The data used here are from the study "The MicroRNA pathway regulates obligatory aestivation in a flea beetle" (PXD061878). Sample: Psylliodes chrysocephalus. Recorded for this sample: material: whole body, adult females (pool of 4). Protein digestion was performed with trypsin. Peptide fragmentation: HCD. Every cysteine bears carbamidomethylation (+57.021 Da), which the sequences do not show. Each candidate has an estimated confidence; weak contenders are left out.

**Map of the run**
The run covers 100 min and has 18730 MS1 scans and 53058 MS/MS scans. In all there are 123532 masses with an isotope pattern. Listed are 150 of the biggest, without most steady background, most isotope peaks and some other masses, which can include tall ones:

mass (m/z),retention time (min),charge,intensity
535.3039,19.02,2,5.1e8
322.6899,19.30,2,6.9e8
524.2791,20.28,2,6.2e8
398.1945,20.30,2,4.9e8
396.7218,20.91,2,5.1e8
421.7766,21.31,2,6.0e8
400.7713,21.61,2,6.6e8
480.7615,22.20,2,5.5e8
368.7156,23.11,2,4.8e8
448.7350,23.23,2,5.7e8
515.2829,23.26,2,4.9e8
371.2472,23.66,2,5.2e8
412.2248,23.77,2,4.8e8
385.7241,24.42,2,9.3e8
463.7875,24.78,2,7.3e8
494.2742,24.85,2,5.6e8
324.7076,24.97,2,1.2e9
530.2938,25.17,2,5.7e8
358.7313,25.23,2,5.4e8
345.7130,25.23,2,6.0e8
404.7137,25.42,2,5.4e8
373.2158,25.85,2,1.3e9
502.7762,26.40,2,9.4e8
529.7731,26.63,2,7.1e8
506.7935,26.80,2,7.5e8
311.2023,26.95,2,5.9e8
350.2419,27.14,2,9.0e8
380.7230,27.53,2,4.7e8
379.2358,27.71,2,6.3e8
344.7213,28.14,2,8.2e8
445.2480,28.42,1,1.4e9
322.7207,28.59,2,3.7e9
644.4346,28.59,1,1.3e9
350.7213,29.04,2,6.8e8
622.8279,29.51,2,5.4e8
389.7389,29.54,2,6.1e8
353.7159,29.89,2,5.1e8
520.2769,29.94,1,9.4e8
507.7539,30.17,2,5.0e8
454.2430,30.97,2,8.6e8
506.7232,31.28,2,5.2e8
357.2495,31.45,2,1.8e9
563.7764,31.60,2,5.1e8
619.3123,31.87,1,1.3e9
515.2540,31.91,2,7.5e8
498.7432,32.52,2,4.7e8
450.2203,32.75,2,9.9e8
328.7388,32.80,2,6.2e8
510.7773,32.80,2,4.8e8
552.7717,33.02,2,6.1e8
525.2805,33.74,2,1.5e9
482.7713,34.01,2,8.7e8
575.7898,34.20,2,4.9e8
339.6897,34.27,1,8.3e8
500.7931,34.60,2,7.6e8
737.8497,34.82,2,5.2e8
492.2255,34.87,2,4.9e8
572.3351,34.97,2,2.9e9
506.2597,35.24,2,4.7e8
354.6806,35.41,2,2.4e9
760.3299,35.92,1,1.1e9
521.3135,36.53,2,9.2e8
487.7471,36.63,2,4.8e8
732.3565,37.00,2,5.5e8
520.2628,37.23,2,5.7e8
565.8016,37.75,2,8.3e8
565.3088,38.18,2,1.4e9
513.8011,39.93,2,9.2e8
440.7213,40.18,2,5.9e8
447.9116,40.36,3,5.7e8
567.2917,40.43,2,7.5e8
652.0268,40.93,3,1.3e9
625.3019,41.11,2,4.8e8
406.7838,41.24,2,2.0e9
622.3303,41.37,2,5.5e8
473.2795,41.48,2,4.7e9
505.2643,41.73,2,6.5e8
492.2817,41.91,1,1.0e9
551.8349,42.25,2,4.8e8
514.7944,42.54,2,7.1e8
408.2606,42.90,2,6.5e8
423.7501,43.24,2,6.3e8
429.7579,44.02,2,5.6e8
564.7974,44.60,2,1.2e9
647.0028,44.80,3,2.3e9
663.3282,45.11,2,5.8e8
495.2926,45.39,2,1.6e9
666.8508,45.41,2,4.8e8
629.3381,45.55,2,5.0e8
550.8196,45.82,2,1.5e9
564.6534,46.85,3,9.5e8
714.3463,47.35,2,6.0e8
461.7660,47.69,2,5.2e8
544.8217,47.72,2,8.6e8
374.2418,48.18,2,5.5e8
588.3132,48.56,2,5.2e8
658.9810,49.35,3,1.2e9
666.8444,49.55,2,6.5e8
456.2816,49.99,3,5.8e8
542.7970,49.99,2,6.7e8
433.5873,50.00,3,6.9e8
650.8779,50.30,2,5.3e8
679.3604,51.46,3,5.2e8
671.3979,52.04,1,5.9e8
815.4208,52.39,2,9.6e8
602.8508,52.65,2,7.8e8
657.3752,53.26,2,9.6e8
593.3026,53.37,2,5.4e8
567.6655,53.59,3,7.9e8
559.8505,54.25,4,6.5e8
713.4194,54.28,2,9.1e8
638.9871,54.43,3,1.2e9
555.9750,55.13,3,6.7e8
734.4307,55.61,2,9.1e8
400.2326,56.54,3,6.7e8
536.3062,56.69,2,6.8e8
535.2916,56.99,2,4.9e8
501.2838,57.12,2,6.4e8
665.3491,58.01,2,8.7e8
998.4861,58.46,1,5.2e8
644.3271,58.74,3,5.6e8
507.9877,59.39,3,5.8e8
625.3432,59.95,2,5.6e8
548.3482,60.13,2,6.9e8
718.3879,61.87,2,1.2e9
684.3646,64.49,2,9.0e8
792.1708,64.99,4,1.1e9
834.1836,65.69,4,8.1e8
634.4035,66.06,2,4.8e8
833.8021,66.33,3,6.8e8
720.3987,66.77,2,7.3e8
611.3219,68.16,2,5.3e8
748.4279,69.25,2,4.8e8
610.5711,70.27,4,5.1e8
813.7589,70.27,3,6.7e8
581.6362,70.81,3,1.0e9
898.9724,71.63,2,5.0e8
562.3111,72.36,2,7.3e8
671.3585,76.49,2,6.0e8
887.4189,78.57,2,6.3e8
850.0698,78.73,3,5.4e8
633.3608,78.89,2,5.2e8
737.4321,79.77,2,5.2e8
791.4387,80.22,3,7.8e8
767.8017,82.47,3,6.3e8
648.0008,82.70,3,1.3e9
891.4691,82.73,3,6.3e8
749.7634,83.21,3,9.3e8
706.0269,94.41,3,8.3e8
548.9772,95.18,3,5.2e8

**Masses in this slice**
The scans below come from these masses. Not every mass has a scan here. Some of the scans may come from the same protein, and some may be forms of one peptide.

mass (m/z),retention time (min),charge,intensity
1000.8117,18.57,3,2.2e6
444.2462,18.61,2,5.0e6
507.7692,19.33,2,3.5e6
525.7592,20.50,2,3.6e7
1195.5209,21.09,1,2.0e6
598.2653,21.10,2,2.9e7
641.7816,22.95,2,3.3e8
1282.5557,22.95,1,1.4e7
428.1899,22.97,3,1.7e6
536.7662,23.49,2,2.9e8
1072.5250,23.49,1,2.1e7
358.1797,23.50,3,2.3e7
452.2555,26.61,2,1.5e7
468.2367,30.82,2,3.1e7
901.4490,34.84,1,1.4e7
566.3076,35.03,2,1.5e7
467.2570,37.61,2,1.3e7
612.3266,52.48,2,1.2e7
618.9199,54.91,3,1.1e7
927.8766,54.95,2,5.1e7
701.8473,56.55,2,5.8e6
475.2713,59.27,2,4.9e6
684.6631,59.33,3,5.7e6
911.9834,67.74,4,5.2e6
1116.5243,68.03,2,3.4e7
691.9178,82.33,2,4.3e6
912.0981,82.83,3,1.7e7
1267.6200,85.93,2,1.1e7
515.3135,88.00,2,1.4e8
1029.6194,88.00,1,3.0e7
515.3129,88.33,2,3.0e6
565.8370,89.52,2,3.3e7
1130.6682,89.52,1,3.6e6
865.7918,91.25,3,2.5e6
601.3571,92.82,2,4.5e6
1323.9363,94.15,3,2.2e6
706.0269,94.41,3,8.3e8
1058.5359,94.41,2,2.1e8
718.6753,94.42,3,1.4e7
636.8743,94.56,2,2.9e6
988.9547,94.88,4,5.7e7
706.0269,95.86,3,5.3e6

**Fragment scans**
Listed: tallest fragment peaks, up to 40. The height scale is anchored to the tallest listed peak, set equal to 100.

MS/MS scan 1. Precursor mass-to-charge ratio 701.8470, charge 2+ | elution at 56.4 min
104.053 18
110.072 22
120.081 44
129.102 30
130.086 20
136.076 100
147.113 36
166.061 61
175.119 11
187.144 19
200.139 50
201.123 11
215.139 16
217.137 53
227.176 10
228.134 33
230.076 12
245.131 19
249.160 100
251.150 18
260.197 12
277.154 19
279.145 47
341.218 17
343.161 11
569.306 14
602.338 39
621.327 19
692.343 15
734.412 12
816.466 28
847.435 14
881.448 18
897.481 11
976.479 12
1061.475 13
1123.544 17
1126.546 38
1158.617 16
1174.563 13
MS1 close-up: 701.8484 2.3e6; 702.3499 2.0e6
Peptide: YINDYITMELK
Chance of being right: 99%
Protein: Exocyst complex component 5 (PSYICH_LOCUS10865, A0A9P0D519)
Ions assigned: 147.113 y(1)+, 260.197 y(2)+, 621.327 y(5)+, 734.412 y(6)+, 897.481 y(7)+, 1126.546 y(9)+, 277.154 b(2)+, 129.102 y(1)-H2O+, 130.086 y(1)-NH3+, 249.160 a(2)+, 343.161 internal IND, 104.053 immonium M, 136.076 immonium Y

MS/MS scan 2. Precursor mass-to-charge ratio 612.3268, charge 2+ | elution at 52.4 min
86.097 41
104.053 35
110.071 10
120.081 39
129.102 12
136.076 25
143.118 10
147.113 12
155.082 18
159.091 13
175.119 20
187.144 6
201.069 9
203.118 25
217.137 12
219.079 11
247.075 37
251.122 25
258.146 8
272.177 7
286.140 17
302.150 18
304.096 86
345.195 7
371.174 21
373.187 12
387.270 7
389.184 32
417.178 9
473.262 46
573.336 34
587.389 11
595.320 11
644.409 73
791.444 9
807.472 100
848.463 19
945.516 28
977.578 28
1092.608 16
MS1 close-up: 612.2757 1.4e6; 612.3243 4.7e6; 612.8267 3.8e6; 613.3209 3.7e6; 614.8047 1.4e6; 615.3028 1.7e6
Peptide: MDGLYGSIVIR
Chance of being right: 99%
Protein: Laccase 2 (PSYICH_LOCUS2118, A0A9P0CHY9)
Ions assigned: 175.119 y(1)+, 387.270 y(3)+, 587.389 y(5)+, 644.409 y(6)+, 807.472 y(7)+, 977.578 y(9)+, 1092.608 y(10)+, 247.075 b(2)+, 304.096 b(3)+, 417.178 b(4)+, 219.079 a(2)+, 389.184 a(4)+, 258.146 internal GSI, 286.140 internal DGL, 86.097 immonium L/I, 104.053 immonium M, 136.076 immonium Y

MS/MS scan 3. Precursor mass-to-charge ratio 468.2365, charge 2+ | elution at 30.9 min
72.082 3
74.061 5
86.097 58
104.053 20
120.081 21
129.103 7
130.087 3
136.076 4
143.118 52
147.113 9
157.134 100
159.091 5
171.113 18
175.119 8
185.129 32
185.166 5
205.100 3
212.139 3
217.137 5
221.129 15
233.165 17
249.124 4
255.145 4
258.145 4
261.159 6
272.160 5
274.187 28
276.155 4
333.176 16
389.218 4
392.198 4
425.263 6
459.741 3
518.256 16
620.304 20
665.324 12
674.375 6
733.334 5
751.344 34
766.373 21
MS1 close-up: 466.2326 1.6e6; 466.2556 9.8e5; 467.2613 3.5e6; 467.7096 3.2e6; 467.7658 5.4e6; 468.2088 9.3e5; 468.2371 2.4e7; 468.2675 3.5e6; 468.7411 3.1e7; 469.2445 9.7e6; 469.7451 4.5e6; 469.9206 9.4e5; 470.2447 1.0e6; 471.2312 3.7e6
Peptide: ALMTWGEK
Chance of being right: 99%
Protein: EF-hand domain-containing protein (PSYICH_LOCUS14767, A0A9P0D530)
Ions assigned: 147.113 y(1)+, 276.155 y(2)+, 333.176 y(3)+, 620.304 y(5)+, 751.344 y(6)+, 185.129 b(2)+, 129.103 y(1)-H2O+, 130.087 y(1)-NH3+, 258.145 y(2)-H2O+, 733.334 y(6)-H2O+, 157.134 a(2)+, 74.061 immonium T, 86.097 immonium L/I, 104.053 immonium M, 159.091 immonium W

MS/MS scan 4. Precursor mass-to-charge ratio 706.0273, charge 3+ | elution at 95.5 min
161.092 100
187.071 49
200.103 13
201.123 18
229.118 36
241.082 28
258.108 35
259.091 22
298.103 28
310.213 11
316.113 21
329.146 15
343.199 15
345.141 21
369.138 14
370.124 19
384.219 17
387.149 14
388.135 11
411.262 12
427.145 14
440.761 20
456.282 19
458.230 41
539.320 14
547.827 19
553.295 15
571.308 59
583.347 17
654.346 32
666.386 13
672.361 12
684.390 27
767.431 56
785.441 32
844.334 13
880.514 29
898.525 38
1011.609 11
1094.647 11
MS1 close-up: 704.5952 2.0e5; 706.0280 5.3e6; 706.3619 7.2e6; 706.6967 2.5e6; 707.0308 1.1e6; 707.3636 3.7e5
Peptide: IDTGALITLLTAAQEEEGEAA
Chance of being right: 90%
Protein: EF-hand domain-containing protein (PSYICH_LOCUS14767, A0A9P0D530)
Ions assigned: 161.092 y(2)+, 229.118 b(2)+, 458.230 b(5)+, 571.308 b(6)+, 684.390 b(7)+, 785.441 b(8)+, 898.525 b(9)+, 1011.609 b(10)+, 329.146 y(4)-H2O+, 844.334 y(8)-H2O+, 553.295 b(6)-H2O+, 666.386 b(7)-H2O+, 767.431 b(8)-H2O+, 880.514 b(9)-H2O+, 1094.647 b(11)-H2O+, 201.123 a(2)+, 187.071 internal EG, 200.103 internal AQ, 241.082 internal EE-H2O, 258.108 internal QE, 259.091 internal EE, 298.103 internal EEG-H2O, 316.113 internal EEG, 343.199 internal TGAL, 345.141 internal DTGA, 369.138 internal QEE-H2O, 370.124 internal EEE-H2O, 387.149 internal QEE, 388.135 internal EEE

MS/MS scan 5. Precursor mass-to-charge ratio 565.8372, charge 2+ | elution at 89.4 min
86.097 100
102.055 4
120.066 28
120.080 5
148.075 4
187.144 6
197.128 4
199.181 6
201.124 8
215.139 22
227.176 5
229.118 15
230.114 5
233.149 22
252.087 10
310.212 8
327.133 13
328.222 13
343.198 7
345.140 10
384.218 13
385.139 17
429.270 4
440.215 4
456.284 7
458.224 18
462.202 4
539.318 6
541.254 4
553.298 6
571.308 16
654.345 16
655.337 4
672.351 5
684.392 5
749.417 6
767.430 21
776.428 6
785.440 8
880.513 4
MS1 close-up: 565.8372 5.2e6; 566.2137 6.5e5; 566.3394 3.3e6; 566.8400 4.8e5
Compared with scan 4, the neutral mass is about 985.40 Da lighter. The peaks in common include scan 4's b(2)+, b(5)+, b(6)+, b(7)+ and b(8)+.
Peptide: IDTGALITLLT
Chance of being right: 99%
Protein: EF-hand domain-containing protein (PSYICH_LOCUS14767, A0A9P0D530)
Ions assigned: 120.066 y(1)+, 233.149 y(2)+, 229.118 b(2)+, 458.224 b(5)+, 571.308 b(6)+, 684.392 b(7)+, 785.440 b(8)+, 102.055 y(1)-H2O+, 215.139 y(2)-H2O+, 328.222 y(3)-H2O+, 429.270 y(4)-H2O+, 440.215 b(5)-H2O+, 553.298 b(6)-H2O+, 767.430 b(8)-H2O+, 880.513 b(9)-H2O+, 201.124 a(2)+, 199.181 internal LI-CO, 227.176 internal LI, 230.114 internal TGA, 343.198 internal TGAL, 345.140 internal DTGA, 86.097 immonium L/I

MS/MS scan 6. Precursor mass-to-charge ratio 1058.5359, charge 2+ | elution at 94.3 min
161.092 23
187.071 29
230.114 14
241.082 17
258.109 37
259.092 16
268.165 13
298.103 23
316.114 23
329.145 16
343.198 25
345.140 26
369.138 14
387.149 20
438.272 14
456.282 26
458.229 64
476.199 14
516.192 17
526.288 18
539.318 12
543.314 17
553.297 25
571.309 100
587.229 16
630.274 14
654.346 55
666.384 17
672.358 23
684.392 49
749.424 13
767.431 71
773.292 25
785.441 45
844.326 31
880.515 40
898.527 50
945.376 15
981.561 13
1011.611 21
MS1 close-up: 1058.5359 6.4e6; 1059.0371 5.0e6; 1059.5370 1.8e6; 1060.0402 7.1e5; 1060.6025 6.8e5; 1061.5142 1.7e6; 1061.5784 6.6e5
Same neutral mass as scan 4, at another charge. Shared peaks include that scan's b(5)+, b(6)+, b(7)+, b(8)+, b(9)+, b(10)+ and y(2)+.
Peptide: IDTGALITLLTAAQEEEGEAA
Chance of being right: 90%
Protein: EF-hand domain-containing protein (PSYICH_LOCUS14767, A0A9P0D530)
Ions assigned: 161.092 y(2)+, 476.199 y(5)+, 458.229 b(5)+, 571.309 b(6)+, 684.392 b(7)+, 785.441 b(8)+, 898.527 b(9)+, 1011.611 b(10)+, 329.145 y(4)-H2O+, 587.229 y(6)-H2O+, 844.326 y(8)-H2O+, 553.297 b(6)-H2O+, 666.384 b(7)-H2O+, 767.431 b(8)-H2O+, 880.515 b(9)-H2O+, 543.314 a(6)+, 187.071 internal EG, 230.114 internal TGA, 241.082 internal EE-H2O, 258.109 internal QE, 259.092 internal EE, 298.103 internal EEG-H2O, 316.114 internal EEG, 343.198 internal TGAL, 345.140 internal DTGA, 369.138 internal QEE-H2O, 387.149 internal QEE, 516.192 internal QEEE

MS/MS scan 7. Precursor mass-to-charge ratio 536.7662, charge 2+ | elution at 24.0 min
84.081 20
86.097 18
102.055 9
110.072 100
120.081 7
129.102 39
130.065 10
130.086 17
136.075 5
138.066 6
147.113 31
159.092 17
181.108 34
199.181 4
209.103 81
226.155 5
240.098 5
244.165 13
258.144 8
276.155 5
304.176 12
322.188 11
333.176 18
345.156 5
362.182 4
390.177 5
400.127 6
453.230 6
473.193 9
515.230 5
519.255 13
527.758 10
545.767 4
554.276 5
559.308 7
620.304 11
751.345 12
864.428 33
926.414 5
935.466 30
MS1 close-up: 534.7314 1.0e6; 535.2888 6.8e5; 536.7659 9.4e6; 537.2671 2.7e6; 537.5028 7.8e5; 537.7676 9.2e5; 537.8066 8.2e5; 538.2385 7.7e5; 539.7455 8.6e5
Relative to scan 3, this peptide measures about 137.06 Da heavier. Recurring here: that scan's y(1)+, y(2)+, y(3)+, y(5)+ and y(6)+. Moved by the same mass: that scan's b(2)+ to 322.188 (b(3)+ here).
Peptide: HALMTWGEK
Chance of being right: 99%
Protein: EF-hand domain-containing protein (PSYICH_LOCUS14767, A0A9P0D530)
Ions assigned: 147.113 y(1)+, 276.155 y(2)+, 333.176 y(3)+, 519.255 y(4)+, 620.304 y(5)+, 751.345 y(6)+, 864.428 y(7)+, 935.466 y(8)+, 209.103 b(2)+, 322.188 b(3)+, 453.230 b(4)+, 554.276 b(5)+, 926.414 b(8)+, 129.102 y(1)-H2O+, 130.086 y(1)-NH3+, 258.144 y(2)-H2O+, 304.176 b(3)-H2O+, 181.108 a(2)+, 527.758 precursor-H2O++, 345.156 internal TWG, 84.081 immonium K-NH3, 86.097 immonium L/I, 102.055 immonium E, 110.072 immonium H, 159.092 immonium W

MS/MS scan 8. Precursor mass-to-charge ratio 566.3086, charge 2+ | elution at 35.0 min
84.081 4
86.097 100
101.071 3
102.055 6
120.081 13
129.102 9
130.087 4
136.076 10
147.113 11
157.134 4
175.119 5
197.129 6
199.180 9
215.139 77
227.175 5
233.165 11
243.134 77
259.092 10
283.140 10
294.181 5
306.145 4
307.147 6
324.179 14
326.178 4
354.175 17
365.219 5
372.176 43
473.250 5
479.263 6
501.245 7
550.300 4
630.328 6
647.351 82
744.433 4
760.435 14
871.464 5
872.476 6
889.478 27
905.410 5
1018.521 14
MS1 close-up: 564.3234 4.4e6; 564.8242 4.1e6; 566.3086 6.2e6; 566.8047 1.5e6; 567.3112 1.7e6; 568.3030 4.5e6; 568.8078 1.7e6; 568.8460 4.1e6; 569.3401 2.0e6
Peptide: IEELPANAFK
Chance of being right: 99%
Protein: Uncharacterized protein (PSYICH_LOCUS15750, A0A9P0GN27)
Ions assigned: 147.113 y(1)+, 294.181 y(2)+, 365.219 y(3)+, 479.263 y(4)+, 550.300 y(5)+, 647.351 y(6)+, 324.179 y(6)++, 760.435 y(7)+, 889.478 y(8)+, 1018.521 y(9)+, 243.134 b(2)+, 372.176 b(3)+, 129.102 y(1)-H2O+, 130.087 y(1)-NH3+, 630.328 y(6)-NH3+, 871.464 y(8)-H2O+, 501.245 y(9)-NH3++, 215.139 a(2)+, 259.092 internal EE, 283.140 internal PAN, 354.175 internal PANA, 84.081 immonium K-NH3, 86.097 immonium L/I, 102.055 immonium E, 120.081 immonium F

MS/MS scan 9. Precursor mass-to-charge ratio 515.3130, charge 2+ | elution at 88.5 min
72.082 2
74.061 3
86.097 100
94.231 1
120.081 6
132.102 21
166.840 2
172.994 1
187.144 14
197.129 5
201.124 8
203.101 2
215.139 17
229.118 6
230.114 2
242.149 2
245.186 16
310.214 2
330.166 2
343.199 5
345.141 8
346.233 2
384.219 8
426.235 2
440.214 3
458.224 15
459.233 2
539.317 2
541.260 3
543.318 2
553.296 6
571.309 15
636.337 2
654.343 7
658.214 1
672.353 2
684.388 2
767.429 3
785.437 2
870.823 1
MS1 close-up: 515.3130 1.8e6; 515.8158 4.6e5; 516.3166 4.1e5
Compared with scan 5, this peptide measures about 101.05 Da lighter. Shared peaks include scan 5's b(2)+, b(5)+, b(6)+, b(7)+ and b(8)+. Shifted by that mass: scan 5's y(2)+ to 132.102 (y(1)+ here).
Peptide: IDTGALITLL
Chance of being right: 99%
Protein: EF-hand domain-containing protein (PSYICH_LOCUS14767, A0A9P0D530)
Ions assigned: 132.102 y(1)+, 245.186 y(2)+, 346.233 y(3)+, 229.118 b(2)+, 330.166 b(3)+, 458.224 b(5)+, 571.309 b(6)+, 684.388 b(7)+, 785.437 b(8)+, 440.214 b(5)-H2O+, 553.296 b(6)-H2O+, 767.429 b(8)-H2O+, 201.124 a(2)+, 187.144 internal IT-CO, 197.129 internal IT-H2O, 215.139 internal IT, 230.114 internal TGA, 242.149 internal GAL, 343.199 internal TGAL, 345.141 internal DTGA, 74.061 immonium T, 86.097 immonium L/I

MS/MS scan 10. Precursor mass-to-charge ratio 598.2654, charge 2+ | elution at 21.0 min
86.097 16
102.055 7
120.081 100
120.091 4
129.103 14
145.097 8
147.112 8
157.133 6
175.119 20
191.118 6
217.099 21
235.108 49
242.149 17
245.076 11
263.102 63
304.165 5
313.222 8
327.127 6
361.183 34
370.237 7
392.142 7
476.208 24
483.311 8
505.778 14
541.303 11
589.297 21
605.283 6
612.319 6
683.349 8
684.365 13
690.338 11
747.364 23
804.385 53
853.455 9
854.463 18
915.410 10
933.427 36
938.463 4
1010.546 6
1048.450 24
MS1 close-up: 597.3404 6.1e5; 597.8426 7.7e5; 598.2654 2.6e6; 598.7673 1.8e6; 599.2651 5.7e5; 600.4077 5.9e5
Peptide: FDEGGTIDGER
Chance of being right: 99%
Protein: EF-hand domain-containing protein (PSYICH_LOCUS14767, A0A9P0D530)
Ions assigned: 175.119 y(1)+, 304.165 y(2)+, 361.183 y(3)+, 476.208 y(4)+, 589.297 y(5)+, 690.338 y(6)+, 747.364 y(7)+, 804.385 y(8)+, 933.427 y(9)+, 1048.450 y(10)+, 263.102 b(2)+, 392.142 b(3)+, 915.410 y(9)-H2O+, 235.108 a(2)+, 245.076 internal DE, 86.097 immonium L/I, 102.055 immonium E, 120.081 immonium F

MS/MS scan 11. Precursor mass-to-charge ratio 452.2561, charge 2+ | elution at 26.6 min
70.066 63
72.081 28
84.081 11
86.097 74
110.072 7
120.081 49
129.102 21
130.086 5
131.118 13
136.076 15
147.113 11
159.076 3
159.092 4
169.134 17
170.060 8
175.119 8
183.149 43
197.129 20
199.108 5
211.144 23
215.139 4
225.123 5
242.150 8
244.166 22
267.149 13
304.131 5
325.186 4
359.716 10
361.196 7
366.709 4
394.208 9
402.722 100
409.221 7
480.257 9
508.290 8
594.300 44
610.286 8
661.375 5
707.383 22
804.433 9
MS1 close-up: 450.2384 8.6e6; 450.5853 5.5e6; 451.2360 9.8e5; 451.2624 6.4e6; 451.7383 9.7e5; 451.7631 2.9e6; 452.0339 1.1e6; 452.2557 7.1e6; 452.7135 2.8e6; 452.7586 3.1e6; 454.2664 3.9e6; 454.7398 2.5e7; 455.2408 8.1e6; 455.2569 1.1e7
Peptide: VPLNASFR
Chance of being right: 99%
Protein: Nuclear migration protein nudC (PSYICH_LOCUS6751, A0A9P0CSQ3)
Ions assigned: 175.119 y(1)+, 409.221 y(3)+, 480.257 y(4)+, 594.300 y(5)+, 707.383 y(6)+, 804.433 y(7)+, 402.722 y(7)++, 197.129 b(2)+, 394.208 y(7)-NH3++, 169.134 a(2)+, 159.076 internal AS, 183.149 internal PL-CO, 211.144 internal PL, 325.186 internal PLN, 70.066 immonium P, 72.081 immonium V, 86.097 immonium L/I, 120.081 immonium F

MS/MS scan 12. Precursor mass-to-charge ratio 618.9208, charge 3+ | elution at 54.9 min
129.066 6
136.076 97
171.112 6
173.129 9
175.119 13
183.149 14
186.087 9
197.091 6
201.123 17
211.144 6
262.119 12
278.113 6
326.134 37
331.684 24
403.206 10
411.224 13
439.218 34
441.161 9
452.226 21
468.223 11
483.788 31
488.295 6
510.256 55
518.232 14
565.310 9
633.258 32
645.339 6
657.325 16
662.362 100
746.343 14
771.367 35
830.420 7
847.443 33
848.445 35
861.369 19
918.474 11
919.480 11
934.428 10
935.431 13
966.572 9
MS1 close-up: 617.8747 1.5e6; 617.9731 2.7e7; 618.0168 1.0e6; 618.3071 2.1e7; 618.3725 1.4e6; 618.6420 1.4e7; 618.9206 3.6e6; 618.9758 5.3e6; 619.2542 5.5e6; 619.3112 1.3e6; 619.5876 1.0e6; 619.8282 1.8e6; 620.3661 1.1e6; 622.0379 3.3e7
Peptide: EVDDAFDAMDIDDNNR
Chance of being right: 90%
Protein: EF-hand domain-containing protein (PSYICH_LOCUS14767, A0A9P0D530)
Ions assigned: 175.119 y(1)+, 403.206 y(3)+, 518.232 y(4)+, 633.258 y(5)+, 746.343 y(6)+, 861.369 y(7)+, 326.134 b(3)-H2O+, 441.161 b(4)-H2O+, 201.123 a(2)+

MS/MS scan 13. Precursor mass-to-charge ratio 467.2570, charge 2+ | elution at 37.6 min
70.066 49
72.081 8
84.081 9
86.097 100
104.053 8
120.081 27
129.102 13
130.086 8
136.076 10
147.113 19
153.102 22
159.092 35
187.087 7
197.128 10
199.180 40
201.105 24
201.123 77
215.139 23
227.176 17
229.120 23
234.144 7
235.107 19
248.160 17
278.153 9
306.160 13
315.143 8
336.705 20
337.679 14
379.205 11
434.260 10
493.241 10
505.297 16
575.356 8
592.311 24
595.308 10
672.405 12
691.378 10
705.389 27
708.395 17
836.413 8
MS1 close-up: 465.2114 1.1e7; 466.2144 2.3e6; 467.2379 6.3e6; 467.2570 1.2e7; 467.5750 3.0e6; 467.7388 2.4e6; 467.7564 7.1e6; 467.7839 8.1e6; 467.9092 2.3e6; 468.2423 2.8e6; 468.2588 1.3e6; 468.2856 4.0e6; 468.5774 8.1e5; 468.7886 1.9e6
Peptide: DLIVNMTK
Chance of being right: 98%
Protein: Nuclear migration protein nudC (PSYICH_LOCUS6751, A0A9P0CSQ3)
Ions assigned: 147.113 y(1)+, 248.160 y(2)+, 379.205 y(3)+, 493.241 y(4)+, 592.311 y(5)+, 705.389 y(6)+, 229.120 b(2)+, 129.102 y(1)-H2O+, 130.086 y(1)-NH3+, 201.123 a(2)+, 199.180 internal LI-CO, 227.176 internal LI, 72.081 immonium V, 84.081 immonium K-NH3, 86.097 immonium L/I, 104.053 immonium M

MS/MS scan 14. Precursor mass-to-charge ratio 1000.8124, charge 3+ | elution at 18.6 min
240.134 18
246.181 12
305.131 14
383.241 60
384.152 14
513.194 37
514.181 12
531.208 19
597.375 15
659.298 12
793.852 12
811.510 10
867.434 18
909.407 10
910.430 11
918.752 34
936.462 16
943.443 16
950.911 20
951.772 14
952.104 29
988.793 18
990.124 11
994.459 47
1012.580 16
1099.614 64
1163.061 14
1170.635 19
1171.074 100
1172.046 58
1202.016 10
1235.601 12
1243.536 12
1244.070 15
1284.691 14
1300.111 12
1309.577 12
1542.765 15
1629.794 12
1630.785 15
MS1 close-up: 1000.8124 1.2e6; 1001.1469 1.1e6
Peptide: none found

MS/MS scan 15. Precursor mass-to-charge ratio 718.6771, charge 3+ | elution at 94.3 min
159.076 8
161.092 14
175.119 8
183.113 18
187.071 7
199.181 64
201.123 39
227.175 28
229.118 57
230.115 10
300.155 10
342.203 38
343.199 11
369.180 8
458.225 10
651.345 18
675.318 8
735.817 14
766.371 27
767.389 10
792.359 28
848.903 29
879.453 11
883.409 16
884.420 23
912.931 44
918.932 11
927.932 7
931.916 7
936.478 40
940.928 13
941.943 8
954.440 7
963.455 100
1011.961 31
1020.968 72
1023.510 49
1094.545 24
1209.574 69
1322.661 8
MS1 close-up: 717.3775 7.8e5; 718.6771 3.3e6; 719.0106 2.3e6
Peptide: IDTGALITLLTAAQEEEGEAA + a calcium ion in place of two protons (+37.947 Da) (site open)
Chance of being right: 35%
Protein: EF-hand domain-containing protein (PSYICH_LOCUS14767, A0A9P0D530), if the peptide is right
Ions assigned: 161.092 y(2)+, 229.118 b(2)+, 458.225 b(5)+, 369.180 b(4)-H2O+, 201.123 a(2)+

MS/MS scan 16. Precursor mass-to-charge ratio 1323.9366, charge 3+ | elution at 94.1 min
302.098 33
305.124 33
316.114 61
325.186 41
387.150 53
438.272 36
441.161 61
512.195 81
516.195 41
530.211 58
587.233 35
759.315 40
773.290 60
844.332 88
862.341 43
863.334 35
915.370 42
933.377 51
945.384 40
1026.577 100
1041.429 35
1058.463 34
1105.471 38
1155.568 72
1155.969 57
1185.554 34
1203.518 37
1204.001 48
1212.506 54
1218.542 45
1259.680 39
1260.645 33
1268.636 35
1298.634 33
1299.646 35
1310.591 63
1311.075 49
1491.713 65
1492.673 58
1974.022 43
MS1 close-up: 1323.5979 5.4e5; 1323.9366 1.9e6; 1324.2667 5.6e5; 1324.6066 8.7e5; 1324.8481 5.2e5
Peptide: EVDDAFDAM[+15.9949]DIDDN[+0.9840]NRIDTGALITLLTAAQEEEGEAA as its M+1 isotope
Chance of being right: 35%
Other candidates: EVDDAFDAM[+15.9949]DIDDNN[+0.9840]RIDTGALITLLTAAQEEEGEAA as its M+1 isotope (prob. 35%); EVDDAFDAM[+15.9949]DIDDNNRIDTGALITLLTAAQEEEGEAA as its M+2 isotope (prob. 20%)
Protein: EF-hand domain-containing protein (PSYICH_LOCUS14767, A0A9P0D530)
Ions assigned (first sequence): 862.341 y(8)+, 933.377 y(9)+, 1105.471 y(11)+, 1218.542 y(12)+, 530.211 b(5)+, 863.334 b(8)+, 1041.429 b(18)++, 1155.969 b(21)++, 1212.506 b(22)++, 587.233 y(6)-H2O+, 844.332 y(8)-H2O+, 915.370 y(9)-H2O+, 1299.646 y(25)-H2O++, 441.161 b(4)-H2O+, 512.195 b(5)-H2O+, 1203.518 b(22)-H2O++, 1204.001 b(22)-NH3++, 1310.591 b(24)-H2O++, 1311.075 b(24)-NH3++, 302.098 internal DDA, 316.114 internal EEG, 387.150 internal QEE, 516.195 internal QEEE

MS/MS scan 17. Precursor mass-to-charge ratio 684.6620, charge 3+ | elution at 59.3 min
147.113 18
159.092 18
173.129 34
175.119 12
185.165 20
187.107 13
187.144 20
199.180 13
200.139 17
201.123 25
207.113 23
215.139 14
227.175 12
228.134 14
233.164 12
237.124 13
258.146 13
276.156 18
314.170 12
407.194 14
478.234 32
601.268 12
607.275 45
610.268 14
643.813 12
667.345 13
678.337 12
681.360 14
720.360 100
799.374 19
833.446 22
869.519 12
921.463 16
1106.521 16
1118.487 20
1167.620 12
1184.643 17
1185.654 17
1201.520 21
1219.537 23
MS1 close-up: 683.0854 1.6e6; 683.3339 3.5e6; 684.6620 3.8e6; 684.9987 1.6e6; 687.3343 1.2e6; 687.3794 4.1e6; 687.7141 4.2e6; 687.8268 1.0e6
Peptide: YANLHAEFGDTIIEAMEK
Chance of being right: 99%
Protein: Glycoside hydrolase family 31 (PSYICH_LOCUS4419, A0A9P0CL32)
Ions assigned: 147.113 y(1)+, 276.156 y(2)+, 407.194 y(3)+, 478.234 y(4)+, 607.275 y(5)+, 720.360 y(6)+, 833.446 y(7)+, 799.374 b(7)+, 1118.487 b(10)+, 1219.537 b(11)+, 610.268 b(11)++, 258.146 y(2)-H2O+, 1201.520 b(11)-H2O+, 601.268 b(11)-H2O++, 207.113 a(2)+, 187.144 internal TI-CO, 199.180 internal II-CO, 200.139 internal NL-CO, 215.139 internal TI, 227.175 internal II, 228.134 internal NL, 314.170 internal IEA

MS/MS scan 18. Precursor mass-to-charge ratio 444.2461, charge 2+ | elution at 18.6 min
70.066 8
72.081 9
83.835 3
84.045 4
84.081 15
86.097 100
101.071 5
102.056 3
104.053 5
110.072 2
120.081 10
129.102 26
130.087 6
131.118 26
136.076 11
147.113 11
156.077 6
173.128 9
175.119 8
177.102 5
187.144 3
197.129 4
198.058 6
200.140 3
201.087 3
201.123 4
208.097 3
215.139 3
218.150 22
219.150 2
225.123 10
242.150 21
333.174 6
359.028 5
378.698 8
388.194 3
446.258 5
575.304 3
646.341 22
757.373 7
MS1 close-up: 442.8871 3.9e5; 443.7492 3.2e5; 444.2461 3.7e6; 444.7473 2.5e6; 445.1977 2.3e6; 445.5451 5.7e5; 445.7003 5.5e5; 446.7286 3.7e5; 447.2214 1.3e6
Peptide: LQAELDAK
Chance of being right: 99%
Protein: Nuclear migration protein nudC (PSYICH_LOCUS6751, A0A9P0CSQ3)
Ions assigned: 147.113 y(1)+, 218.150 y(2)+, 333.174 y(3)+, 446.258 y(4)+, 575.304 y(5)+, 646.341 y(6)+, 242.150 b(2)+, 129.102 y(1)-H2O+, 130.087 y(1)-NH3+, 200.140 y(2)-H2O+, 201.123 y(2)-NH3+, 757.373 y(7)-NH3+, 378.698 y(7)-H2O++, 225.123 b(2)-NH3+, 201.087 internal AE, 84.045 immonium E-H2O, 84.081 immonium K-NH3, 86.097 immonium L/I, 101.071 immonium Q, 102.056 immonium E

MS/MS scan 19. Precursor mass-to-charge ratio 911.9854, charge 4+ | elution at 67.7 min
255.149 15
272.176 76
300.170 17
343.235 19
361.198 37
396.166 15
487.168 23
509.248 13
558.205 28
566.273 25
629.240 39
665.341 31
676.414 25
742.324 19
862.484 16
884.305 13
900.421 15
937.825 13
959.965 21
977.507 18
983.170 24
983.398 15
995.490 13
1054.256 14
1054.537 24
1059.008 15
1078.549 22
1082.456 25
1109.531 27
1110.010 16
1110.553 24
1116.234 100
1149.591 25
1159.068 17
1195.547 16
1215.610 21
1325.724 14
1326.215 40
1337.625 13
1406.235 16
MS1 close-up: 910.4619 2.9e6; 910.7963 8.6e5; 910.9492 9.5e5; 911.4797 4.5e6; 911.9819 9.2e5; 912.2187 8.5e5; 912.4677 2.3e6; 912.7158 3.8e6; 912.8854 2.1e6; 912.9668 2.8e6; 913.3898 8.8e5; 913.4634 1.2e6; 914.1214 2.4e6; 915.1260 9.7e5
Peptide: IINSFASVCPAQLTIQGHDLTLIATDGEPVHPVK as its M+3 isotope
Chance of being right: 55%
Protein: Laccase 2 (PSYICH_LOCUS2118, A0A9P0CHY9), if the peptide is right
Ions assigned: 343.235 y(3)+, 676.414 y(6)+, 862.484 y(8)+, 977.507 y(9)+, 1078.549 y(10)+, 1149.591 y(11)+, 1325.724 y(25)++, 1326.215 y(25)++ isotope

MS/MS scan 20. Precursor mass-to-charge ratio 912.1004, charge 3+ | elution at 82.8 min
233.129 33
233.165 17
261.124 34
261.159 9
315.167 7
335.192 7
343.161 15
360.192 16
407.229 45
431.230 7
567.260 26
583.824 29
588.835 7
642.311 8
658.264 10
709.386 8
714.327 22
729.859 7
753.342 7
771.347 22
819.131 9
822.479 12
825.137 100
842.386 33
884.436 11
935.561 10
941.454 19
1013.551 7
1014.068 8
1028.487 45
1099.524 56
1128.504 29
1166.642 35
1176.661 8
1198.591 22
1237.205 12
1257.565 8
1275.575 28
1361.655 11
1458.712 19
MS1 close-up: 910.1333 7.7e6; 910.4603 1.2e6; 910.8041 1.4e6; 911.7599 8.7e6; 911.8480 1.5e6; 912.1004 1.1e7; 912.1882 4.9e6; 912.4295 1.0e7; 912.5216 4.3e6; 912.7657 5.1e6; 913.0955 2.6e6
Peptide: none found

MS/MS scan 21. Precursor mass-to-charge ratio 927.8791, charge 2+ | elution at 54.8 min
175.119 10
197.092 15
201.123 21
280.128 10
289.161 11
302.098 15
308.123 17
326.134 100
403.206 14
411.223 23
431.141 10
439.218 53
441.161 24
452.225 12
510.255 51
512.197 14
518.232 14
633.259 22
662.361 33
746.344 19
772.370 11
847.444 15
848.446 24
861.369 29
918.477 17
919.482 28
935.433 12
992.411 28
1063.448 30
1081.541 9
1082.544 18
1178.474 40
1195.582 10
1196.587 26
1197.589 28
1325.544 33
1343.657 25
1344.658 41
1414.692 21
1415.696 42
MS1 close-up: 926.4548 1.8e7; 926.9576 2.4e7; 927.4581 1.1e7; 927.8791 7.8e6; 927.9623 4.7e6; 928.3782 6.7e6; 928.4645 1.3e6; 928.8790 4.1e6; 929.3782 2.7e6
The same neutral mass as scan 12, at another charge and at about the same time. The peaks in common include that scan's y(1)+, y(3)+, y(4)+, y(5)+, y(6)+ and y(7)+.
Peptide: EVDDAFDAMDIDDNNR
Chance of being right: 99%
Protein: EF-hand domain-containing protein (PSYICH_LOCUS14767, A0A9P0D530)
Ions assigned: 175.119 y(1)+, 289.161 y(2)+, 403.206 y(3)+, 518.232 y(4)+, 633.259 y(5)+, 746.344 y(6)+, 861.369 y(7)+, 992.411 y(8)+, 1063.448 y(9)+, 1178.474 y(10)+, 1325.544 y(11)+, 326.134 b(3)-H2O+, 441.161 b(4)-H2O+, 512.197 b(5)-H2O+, 201.123 a(2)+, 302.098 internal DDA

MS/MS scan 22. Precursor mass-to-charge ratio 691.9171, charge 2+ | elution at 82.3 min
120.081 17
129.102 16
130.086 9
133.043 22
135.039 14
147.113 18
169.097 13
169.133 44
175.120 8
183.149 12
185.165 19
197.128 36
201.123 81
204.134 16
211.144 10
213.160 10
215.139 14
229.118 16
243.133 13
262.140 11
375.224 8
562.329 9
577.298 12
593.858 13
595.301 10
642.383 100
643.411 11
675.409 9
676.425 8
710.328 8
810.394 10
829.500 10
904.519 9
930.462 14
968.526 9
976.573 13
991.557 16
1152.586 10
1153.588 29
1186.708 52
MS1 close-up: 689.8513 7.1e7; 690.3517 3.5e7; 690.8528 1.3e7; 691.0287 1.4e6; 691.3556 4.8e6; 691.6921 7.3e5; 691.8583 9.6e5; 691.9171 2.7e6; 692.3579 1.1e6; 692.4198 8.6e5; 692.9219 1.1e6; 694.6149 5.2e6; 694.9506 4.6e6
Peptide: VPPLFVIDEILK
Chance of being right: 90%
Protein: RING-type domain-containing protein (PSYICH_LOCUS1112, A0A9P0G479)
Ions assigned: 147.113 y(1)+, 829.500 y(7)+, 976.573 y(8)+, 1186.708 y(10)+, 593.858 y(10)++, 642.383 y(11)++, 197.128 b(2)+, 129.102 y(1)-H2O+, 130.086 y(1)-NH3+, 169.133 a(2)+, 183.149 internal PL-CO, 185.165 internal VI-CO, 201.123 internal ID-CO, 211.144 internal PL, 213.160 internal VI, 215.139 internal EI-CO, 229.118 internal ID, 243.133 internal EI, 120.081 immonium F

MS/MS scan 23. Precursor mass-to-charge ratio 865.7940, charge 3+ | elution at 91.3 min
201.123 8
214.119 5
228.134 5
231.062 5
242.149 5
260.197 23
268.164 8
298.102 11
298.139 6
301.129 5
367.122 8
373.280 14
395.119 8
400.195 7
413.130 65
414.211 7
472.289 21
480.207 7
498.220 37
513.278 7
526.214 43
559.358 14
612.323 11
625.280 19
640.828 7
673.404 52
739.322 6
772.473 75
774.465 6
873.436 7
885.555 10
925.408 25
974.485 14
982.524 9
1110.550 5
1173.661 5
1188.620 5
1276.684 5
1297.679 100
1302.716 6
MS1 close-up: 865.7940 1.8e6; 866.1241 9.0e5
Peptide: EPMIQQGVVQLLATITSQADPSLR
Chance of being right: 60%
Protein: Armadillo repeat-containing protein 8 (PSYICH_LOCUS415, A0A9P0CF39), if the peptide is right
Ions assigned: 472.289 y(4)+, 873.436 y(8)+, 974.485 y(9)+, 1188.620 y(11)+, 1110.550 b(10)+, 228.134 y(4)-NH3++

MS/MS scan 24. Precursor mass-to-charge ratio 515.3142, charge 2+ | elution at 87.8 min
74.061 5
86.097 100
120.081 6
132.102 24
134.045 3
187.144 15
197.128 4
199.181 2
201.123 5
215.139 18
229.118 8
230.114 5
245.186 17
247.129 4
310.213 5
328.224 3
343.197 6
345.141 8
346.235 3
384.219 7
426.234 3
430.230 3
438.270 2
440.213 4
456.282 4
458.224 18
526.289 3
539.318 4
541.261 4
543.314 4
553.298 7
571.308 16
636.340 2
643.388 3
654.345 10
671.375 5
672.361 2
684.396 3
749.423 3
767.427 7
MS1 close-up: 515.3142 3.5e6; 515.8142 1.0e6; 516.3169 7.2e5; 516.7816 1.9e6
The same precursor as scan 9. Recurring here: scan 9's b(2)+, b(5)+, b(6)+, b(7)+, y(1)+, y(2)+ and y(3)+.
Peptide: IDTGALITLL
Chance of being right: 99%
Protein: EF-hand domain-containing protein (PSYICH_LOCUS14767, A0A9P0D530)
Ions assigned: 132.102 y(1)+, 245.186 y(2)+, 346.235 y(3)+, 229.118 b(2)+, 458.224 b(5)+, 571.308 b(6)+, 684.396 b(7)+, 328.224 y(3)-H2O+, 440.213 b(5)-H2O+, 553.298 b(6)-H2O+, 767.427 b(8)-H2O+, 201.123 a(2)+, 430.230 a(5)+, 543.314 a(6)+, 187.144 internal IT-CO, 197.128 internal IT-H2O, 215.139 internal IT, 230.114 internal TGA, 343.197 internal TGAL, 345.141 internal DTGA, 74.061 immonium T, 86.097 immonium L/I

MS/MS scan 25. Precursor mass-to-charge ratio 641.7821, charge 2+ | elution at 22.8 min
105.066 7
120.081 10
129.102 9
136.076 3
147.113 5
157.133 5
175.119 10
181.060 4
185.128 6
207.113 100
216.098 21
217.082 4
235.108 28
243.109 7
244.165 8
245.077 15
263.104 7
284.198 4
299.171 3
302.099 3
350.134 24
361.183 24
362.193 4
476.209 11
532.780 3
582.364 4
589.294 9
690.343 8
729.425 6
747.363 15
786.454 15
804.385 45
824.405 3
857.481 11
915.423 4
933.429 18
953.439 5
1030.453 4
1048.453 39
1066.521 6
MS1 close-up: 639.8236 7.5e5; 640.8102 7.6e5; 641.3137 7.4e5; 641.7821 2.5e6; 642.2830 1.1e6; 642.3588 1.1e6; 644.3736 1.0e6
Against scan 10, the neutral mass is about 87.03 Da heavier. Shared peaks include that scan's y(3)+, y(4)+, y(5)+, y(6)+, y(7)+, y(8)+, y(9)+ and y(10)+. Moved by the same mass: that scan's b(2)+ to 350.134 (b(3)+ here).
Peptide: SFDEGGTIDGER
Chance of being right: 99%
Protein: EF-hand domain-containing protein (PSYICH_LOCUS14767, A0A9P0D530)
Ions assigned: 175.119 y(1)+, 361.183 y(3)+, 476.209 y(4)+, 589.294 y(5)+, 690.343 y(6)+, 747.363 y(7)+, 804.385 y(8)+, 933.429 y(9)+, 1048.453 y(10)+, 235.108 b(2)+, 350.134 b(3)+, 915.423 y(9)-H2O+, 1030.453 y(10)-H2O+, 207.113 a(2)+, 216.098 internal GGT, 217.082 internal DE-CO, 245.077 internal DE, 263.104 internal FD, 302.099 internal DEG, 120.081 immonium F

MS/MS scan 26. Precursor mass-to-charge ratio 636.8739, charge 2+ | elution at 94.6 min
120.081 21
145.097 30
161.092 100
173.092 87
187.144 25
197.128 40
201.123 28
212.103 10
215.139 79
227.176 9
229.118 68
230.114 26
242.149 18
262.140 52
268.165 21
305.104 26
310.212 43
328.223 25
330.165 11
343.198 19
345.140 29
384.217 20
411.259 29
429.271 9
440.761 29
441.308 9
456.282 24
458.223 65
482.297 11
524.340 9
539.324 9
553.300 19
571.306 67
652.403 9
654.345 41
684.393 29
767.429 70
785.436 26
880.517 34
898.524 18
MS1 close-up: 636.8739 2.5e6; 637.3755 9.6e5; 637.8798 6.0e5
Compared with scan 5, this peptide measures about 142.07 Da heavier. The peaks in common include that scan's b(2)+, b(5)+, b(6)+, b(7)+ and b(8)+. Moved by the same mass: scan 5's y(1)+ to 262.140 (y(3)+ here).
Peptide: IDTGALITLLTAA
Chance of being right: 99%
Protein: EF-hand domain-containing protein (PSYICH_LOCUS14767, A0A9P0D530)
Ions assigned: 161.092 y(2)+, 262.140 y(3)+, 229.118 b(2)+, 330.165 b(3)+, 458.223 b(5)+, 571.306 b(6)+, 684.393 b(7)+, 785.436 b(8)+, 898.524 b(9)+, 553.300 b(6)-H2O+, 767.429 b(8)-H2O+, 880.517 b(9)-H2O+, 201.123 a(2)+, 145.097 internal TA-CO, 173.092 internal TA, 187.144 internal IT-CO, 197.128 internal IT-H2O, 212.103 internal TGA-H2O, 215.139 internal IT, 227.176 internal LI, 230.114 internal TGA, 242.149 internal GAL, 310.212 internal LIT-H2O, 328.223 internal LIT, 343.198 internal TGAL, 345.140 internal DTGA, 429.271 internal TLLT, 441.308 internal LITL

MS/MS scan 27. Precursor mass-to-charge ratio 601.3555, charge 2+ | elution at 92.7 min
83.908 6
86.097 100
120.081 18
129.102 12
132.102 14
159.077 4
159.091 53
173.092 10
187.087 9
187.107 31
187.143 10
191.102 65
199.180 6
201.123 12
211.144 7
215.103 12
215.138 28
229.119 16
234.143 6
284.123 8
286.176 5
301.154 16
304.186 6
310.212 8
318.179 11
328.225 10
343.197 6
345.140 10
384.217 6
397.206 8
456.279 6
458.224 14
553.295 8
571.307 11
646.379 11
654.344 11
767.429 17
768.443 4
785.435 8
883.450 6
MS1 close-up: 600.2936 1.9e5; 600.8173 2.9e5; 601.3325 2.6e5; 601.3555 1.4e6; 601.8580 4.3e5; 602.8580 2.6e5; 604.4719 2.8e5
Against scan 5, this peptide measures about 71.04 Da heavier. Shared peaks include that scan's b(2)+, b(5)+, b(6)+ and b(8)+. Shifted by that mass: that scan's y(1)+ to 191.102 (y(2)+ here), y(2)+ to 304.186 (y(3)+ here).
Peptide: IDTGALITLLTA
Chance of being right: 99%
Protein: EF-hand domain-containing protein (PSYICH_LOCUS14767, A0A9P0D530)
Ions assigned: 191.102 y(2)+, 304.186 y(3)+, 229.119 b(2)+, 458.224 b(5)+, 571.307 b(6)+, 785.435 b(8)+, 173.092 y(2)-H2O+, 286.176 y(3)-H2O+, 553.295 b(6)-H2O+, 767.429 b(8)-H2O+, 201.123 a(2)+, 159.077 internal TG, 187.143 internal IT-CO, 215.138 internal IT, 310.212 internal LIT-H2O, 328.225 internal LIT, 343.197 internal TGAL, 345.140 internal DTGA, 86.097 immonium L/I

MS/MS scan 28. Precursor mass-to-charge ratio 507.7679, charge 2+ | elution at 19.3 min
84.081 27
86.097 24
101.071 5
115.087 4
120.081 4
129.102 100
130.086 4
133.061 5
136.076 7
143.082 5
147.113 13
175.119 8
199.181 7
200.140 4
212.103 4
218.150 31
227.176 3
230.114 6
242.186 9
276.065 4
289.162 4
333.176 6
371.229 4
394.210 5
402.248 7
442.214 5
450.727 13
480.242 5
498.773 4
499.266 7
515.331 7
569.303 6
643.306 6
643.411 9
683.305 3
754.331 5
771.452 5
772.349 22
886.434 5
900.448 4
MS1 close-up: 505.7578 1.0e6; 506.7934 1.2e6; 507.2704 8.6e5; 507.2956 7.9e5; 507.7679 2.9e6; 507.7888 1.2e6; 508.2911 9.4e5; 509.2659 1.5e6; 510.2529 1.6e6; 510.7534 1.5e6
Peptide: LKEYFDAK as its M+1 isotope
Chance of being right: 90%
Ions assigned: 147.113 y(1)+, 218.150 y(2)+, 333.176 y(3)+, 480.242 y(4)+, 643.306 y(5)+, 772.349 y(6)+, 900.448 y(7)+, 450.727 y(7)++, 242.186 b(2)+, 371.229 b(3)+, 129.102 y(1)-H2O+, 130.086 y(1)-NH3+, 200.140 y(2)-H2O+, 442.214 y(7)-NH3++, 84.081 immonium K-NH3, 86.097 immonium L/I, 120.081 immonium F, 136.076 immonium Y

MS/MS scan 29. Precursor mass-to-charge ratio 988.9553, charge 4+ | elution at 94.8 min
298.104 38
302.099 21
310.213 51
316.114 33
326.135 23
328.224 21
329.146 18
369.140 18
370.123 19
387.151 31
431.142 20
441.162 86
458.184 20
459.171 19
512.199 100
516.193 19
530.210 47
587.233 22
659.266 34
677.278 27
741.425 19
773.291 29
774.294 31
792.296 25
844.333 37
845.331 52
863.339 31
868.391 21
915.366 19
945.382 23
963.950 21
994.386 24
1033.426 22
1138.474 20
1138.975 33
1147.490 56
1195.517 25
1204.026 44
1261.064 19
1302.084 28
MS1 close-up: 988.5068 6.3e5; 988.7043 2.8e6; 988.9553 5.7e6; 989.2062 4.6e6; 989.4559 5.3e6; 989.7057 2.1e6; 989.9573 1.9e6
Peptide: EVDDAFDAMDIDDNNRIDTGALITLLTAAQEEEGEAA as its M+1 isotope
Chance of being right: 55%
Protein: EF-hand domain-containing protein (PSYICH_LOCUS14767, A0A9P0D530), if the peptide is right
Ions assigned: 459.171 b(4)+, 530.210 b(5)+, 677.278 b(6)+, 792.296 b(7)+, 863.339 b(8)+, 994.386 b(9)+, 1147.490 b(21)++, 1204.026 b(22)++, 329.146 y(4)-H2O+, 458.184 y(5)-H2O+, 587.233 y(6)-H2O+, 844.333 y(8)-H2O+, 915.366 y(9)-H2O+, 326.135 b(3)-H2O+, 441.162 b(4)-H2O+, 512.199 b(5)-H2O+, 659.266 b(6)-H2O+, 774.294 b(7)-H2O+, 845.331 b(8)-H2O+, 1138.474 b(21)-H2O++, 1138.975 b(21)-NH3++, 1195.517 b(22)-NH3++, 1302.084 b(24)-H2O++, 298.104 internal EEG-H2O, 302.099 internal DDA, 310.213 internal LIT-H2O, 316.114 internal EEG, 328.224 internal LIT, 369.140 internal QEE-H2O, 387.151 internal QEE, 516.193 internal QEEE

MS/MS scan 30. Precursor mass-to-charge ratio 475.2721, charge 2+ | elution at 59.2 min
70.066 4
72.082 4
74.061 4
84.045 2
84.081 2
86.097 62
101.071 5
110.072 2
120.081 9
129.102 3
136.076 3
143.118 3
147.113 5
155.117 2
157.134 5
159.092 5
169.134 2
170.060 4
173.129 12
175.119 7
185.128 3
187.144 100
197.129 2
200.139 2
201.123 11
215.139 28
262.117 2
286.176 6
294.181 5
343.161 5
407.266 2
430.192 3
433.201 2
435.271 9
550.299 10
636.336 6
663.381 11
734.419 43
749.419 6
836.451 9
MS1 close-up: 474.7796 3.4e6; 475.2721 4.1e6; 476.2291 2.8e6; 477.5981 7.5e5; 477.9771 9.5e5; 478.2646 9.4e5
Peptide: LSINDIFK
Chance of being right: 99%
Protein: Tr-type G domain-containing protein (PSYICH_LOCUS13015, A0A9P0DA96)
Ions assigned: 147.113 y(1)+, 294.181 y(2)+, 407.266 y(3)+, 636.336 y(5)+, 749.419 y(6)+, 836.451 y(7)+, 201.123 b(2)+, 129.102 y(1)-H2O+, 173.129 a(2)+, 343.161 internal IND, 430.192 internal SIND, 84.081 immonium K-NH3, 86.097 immonium L/I, 120.081 immonium F
Likely interfering peptide: TLALDFLR, charge 2, m/z 474.78; its peaks: 175.119 y(1)+, 215.139 b(2)+, 286.176 b(3)+, 435.271 y(3)+, 550.299 y(4)+, 663.381 y(5)+, 734.419 y(6)+

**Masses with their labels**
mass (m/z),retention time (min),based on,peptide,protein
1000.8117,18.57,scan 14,unlabelled,-
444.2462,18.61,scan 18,LQAELDAK,Nuclear migration protein nudC (A0A9P0CSQ3)
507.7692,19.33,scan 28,LKEYFDAK as its M+1 isotope,-
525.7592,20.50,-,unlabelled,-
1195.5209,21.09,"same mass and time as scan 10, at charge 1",FDEGGTIDGER,EF-hand domain-containing protein (A0A9P0D530)
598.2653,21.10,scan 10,FDEGGTIDGER,EF-hand domain-containing protein (A0A9P0D530)
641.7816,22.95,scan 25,SFDEGGTIDGER,EF-hand domain-containing protein (A0A9P0D530)
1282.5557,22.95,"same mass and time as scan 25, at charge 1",SFDEGGTIDGER,EF-hand domain-containing protein (A0A9P0D530)
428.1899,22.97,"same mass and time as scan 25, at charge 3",SFDEGGTIDGER,EF-hand domain-containing protein (A0A9P0D530)
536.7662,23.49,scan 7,HALMTWGEK,EF-hand domain-containing protein (A0A9P0D530)
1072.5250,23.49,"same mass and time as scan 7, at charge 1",HALMTWGEK,EF-hand domain-containing protein (A0A9P0D530)
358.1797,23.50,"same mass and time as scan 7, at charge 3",HALMTWGEK,EF-hand domain-containing protein (A0A9P0D530)
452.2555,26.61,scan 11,VPLNASFR,Nuclear migration protein nudC (A0A9P0CSQ3)
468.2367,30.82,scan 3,ALMTWGEK,EF-hand domain-containing protein (A0A9P0D530)
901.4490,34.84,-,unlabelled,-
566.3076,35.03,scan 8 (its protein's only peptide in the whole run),IEELPANAFK,Uncharacterized protein (A0A9P0GN27) (rests on one peptide)
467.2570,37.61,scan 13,DLIVNMTK,Nuclear migration protein nudC (A0A9P0CSQ3)
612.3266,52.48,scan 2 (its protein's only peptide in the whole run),MDGLYGSIVIR,Laccase 2 (A0A9P0CHY9) (rests on one peptide)
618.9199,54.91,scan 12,EVDDAFDAMDIDDNNR,EF-hand domain-containing protein (A0A9P0D530)
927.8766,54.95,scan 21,EVDDAFDAMDIDDNNR,EF-hand domain-containing protein (A0A9P0D530)
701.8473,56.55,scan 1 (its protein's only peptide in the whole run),YINDYITMELK,Exocyst complex component 5 (A0A9P0D519) (rests on one peptide)
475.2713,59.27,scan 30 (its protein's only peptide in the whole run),LSINDIFK,Tr-type G domain-containing protein (A0A9P0DA96) (rests on one peptide)
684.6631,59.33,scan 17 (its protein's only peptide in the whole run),YANLHAEFGDTIIEAMEK,Glycoside hydrolase family 31 (A0A9P0CL32) (rests on one peptide)
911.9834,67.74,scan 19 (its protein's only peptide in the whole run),IINSFASVCPAQLTIQGHDLTLIATDGEPVHPVK as its M+3 isotope (uncertain),"Laccase 2 (A0A9P0CHY9), if the peptide is right (rests on one peptide)"
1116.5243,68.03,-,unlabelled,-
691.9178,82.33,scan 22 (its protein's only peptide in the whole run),VPPLFVIDEILK,RING-type domain-containing protein (A0A9P0G479) (rests on one peptide)
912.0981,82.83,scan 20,unlabelled,-
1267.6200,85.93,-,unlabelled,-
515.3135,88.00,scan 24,IDTGALITLL,EF-hand domain-containing protein (A0A9P0D530)
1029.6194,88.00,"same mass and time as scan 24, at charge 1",IDTGALITLL,EF-hand domain-containing protein (A0A9P0D530)
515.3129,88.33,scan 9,IDTGALITLL,EF-hand domain-containing protein (A0A9P0D530)
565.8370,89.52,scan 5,IDTGALITLLT,EF-hand domain-containing protein (A0A9P0D530)
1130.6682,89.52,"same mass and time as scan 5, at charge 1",IDTGALITLLT,EF-hand domain-containing protein (A0A9P0D530)
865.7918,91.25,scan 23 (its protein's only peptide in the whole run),EPMIQQGVVQLLATITSQADPSLR (uncertain),"Armadillo repeat-containing protein 8 (A0A9P0CF39), if the peptide is right (rests on one peptide)"
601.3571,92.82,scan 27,IDTGALITLLTA,EF-hand domain-containing protein (A0A9P0D530)
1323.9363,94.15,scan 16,EVDDAFDAM[+15.9949]DIDDN[+0.9840]NRIDTGALITLLTAAQEEEGEAA as its M+1 isotope (uncertain),EF-hand domain-containing protein (A0A9P0D530)
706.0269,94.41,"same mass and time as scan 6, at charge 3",IDTGALITLLTAAQEEEGEAA,EF-hand domain-containing protein (A0A9P0D530)
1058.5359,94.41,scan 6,IDTGALITLLTAAQEEEGEAA,EF-hand domain-containing protein (A0A9P0D530)
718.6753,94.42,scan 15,"IDTGALITLLTAAQEEEGEAA and a calcium ion in place of two protons (+37.947 Da), position not fixed by the fragments (only a guess)","EF-hand domain-containing protein (A0A9P0D530), if the peptide is right"
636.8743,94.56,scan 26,IDTGALITLLTAA,EF-hand domain-containing protein (A0A9P0D530)
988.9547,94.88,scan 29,EVDDAFDAMDIDDNNRIDTGALITLLTAAQEEEGEAA as its M+1 isotope (uncertain),"EF-hand domain-containing protein (A0A9P0D530), if the peptide is right"
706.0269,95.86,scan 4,IDTGALITLLTAAQEEEGEAA,EF-hand domain-containing protein (A0A9P0D530)

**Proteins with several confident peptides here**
- Scans 3, 4, 5, 6, 7, 9, 10, 12, 16, 21, 24, 25, 26 and 27: 11 peptides of EF-hand domain-containing protein (PSYICH_LOCUS14767, A0A9P0D530). These scans cover residues 135-146, 149-157 and 162-198 of its 198 residues. Scans 15 and 29 may belong here too.
- Scans 11, 13 and 18: 3 peptides of Nuclear migration protein nudC (PSYICH_LOCUS6751, A0A9P0CSQ3). These scans cover residues 114-121, 181-188 and 193-200 of its 327 residues.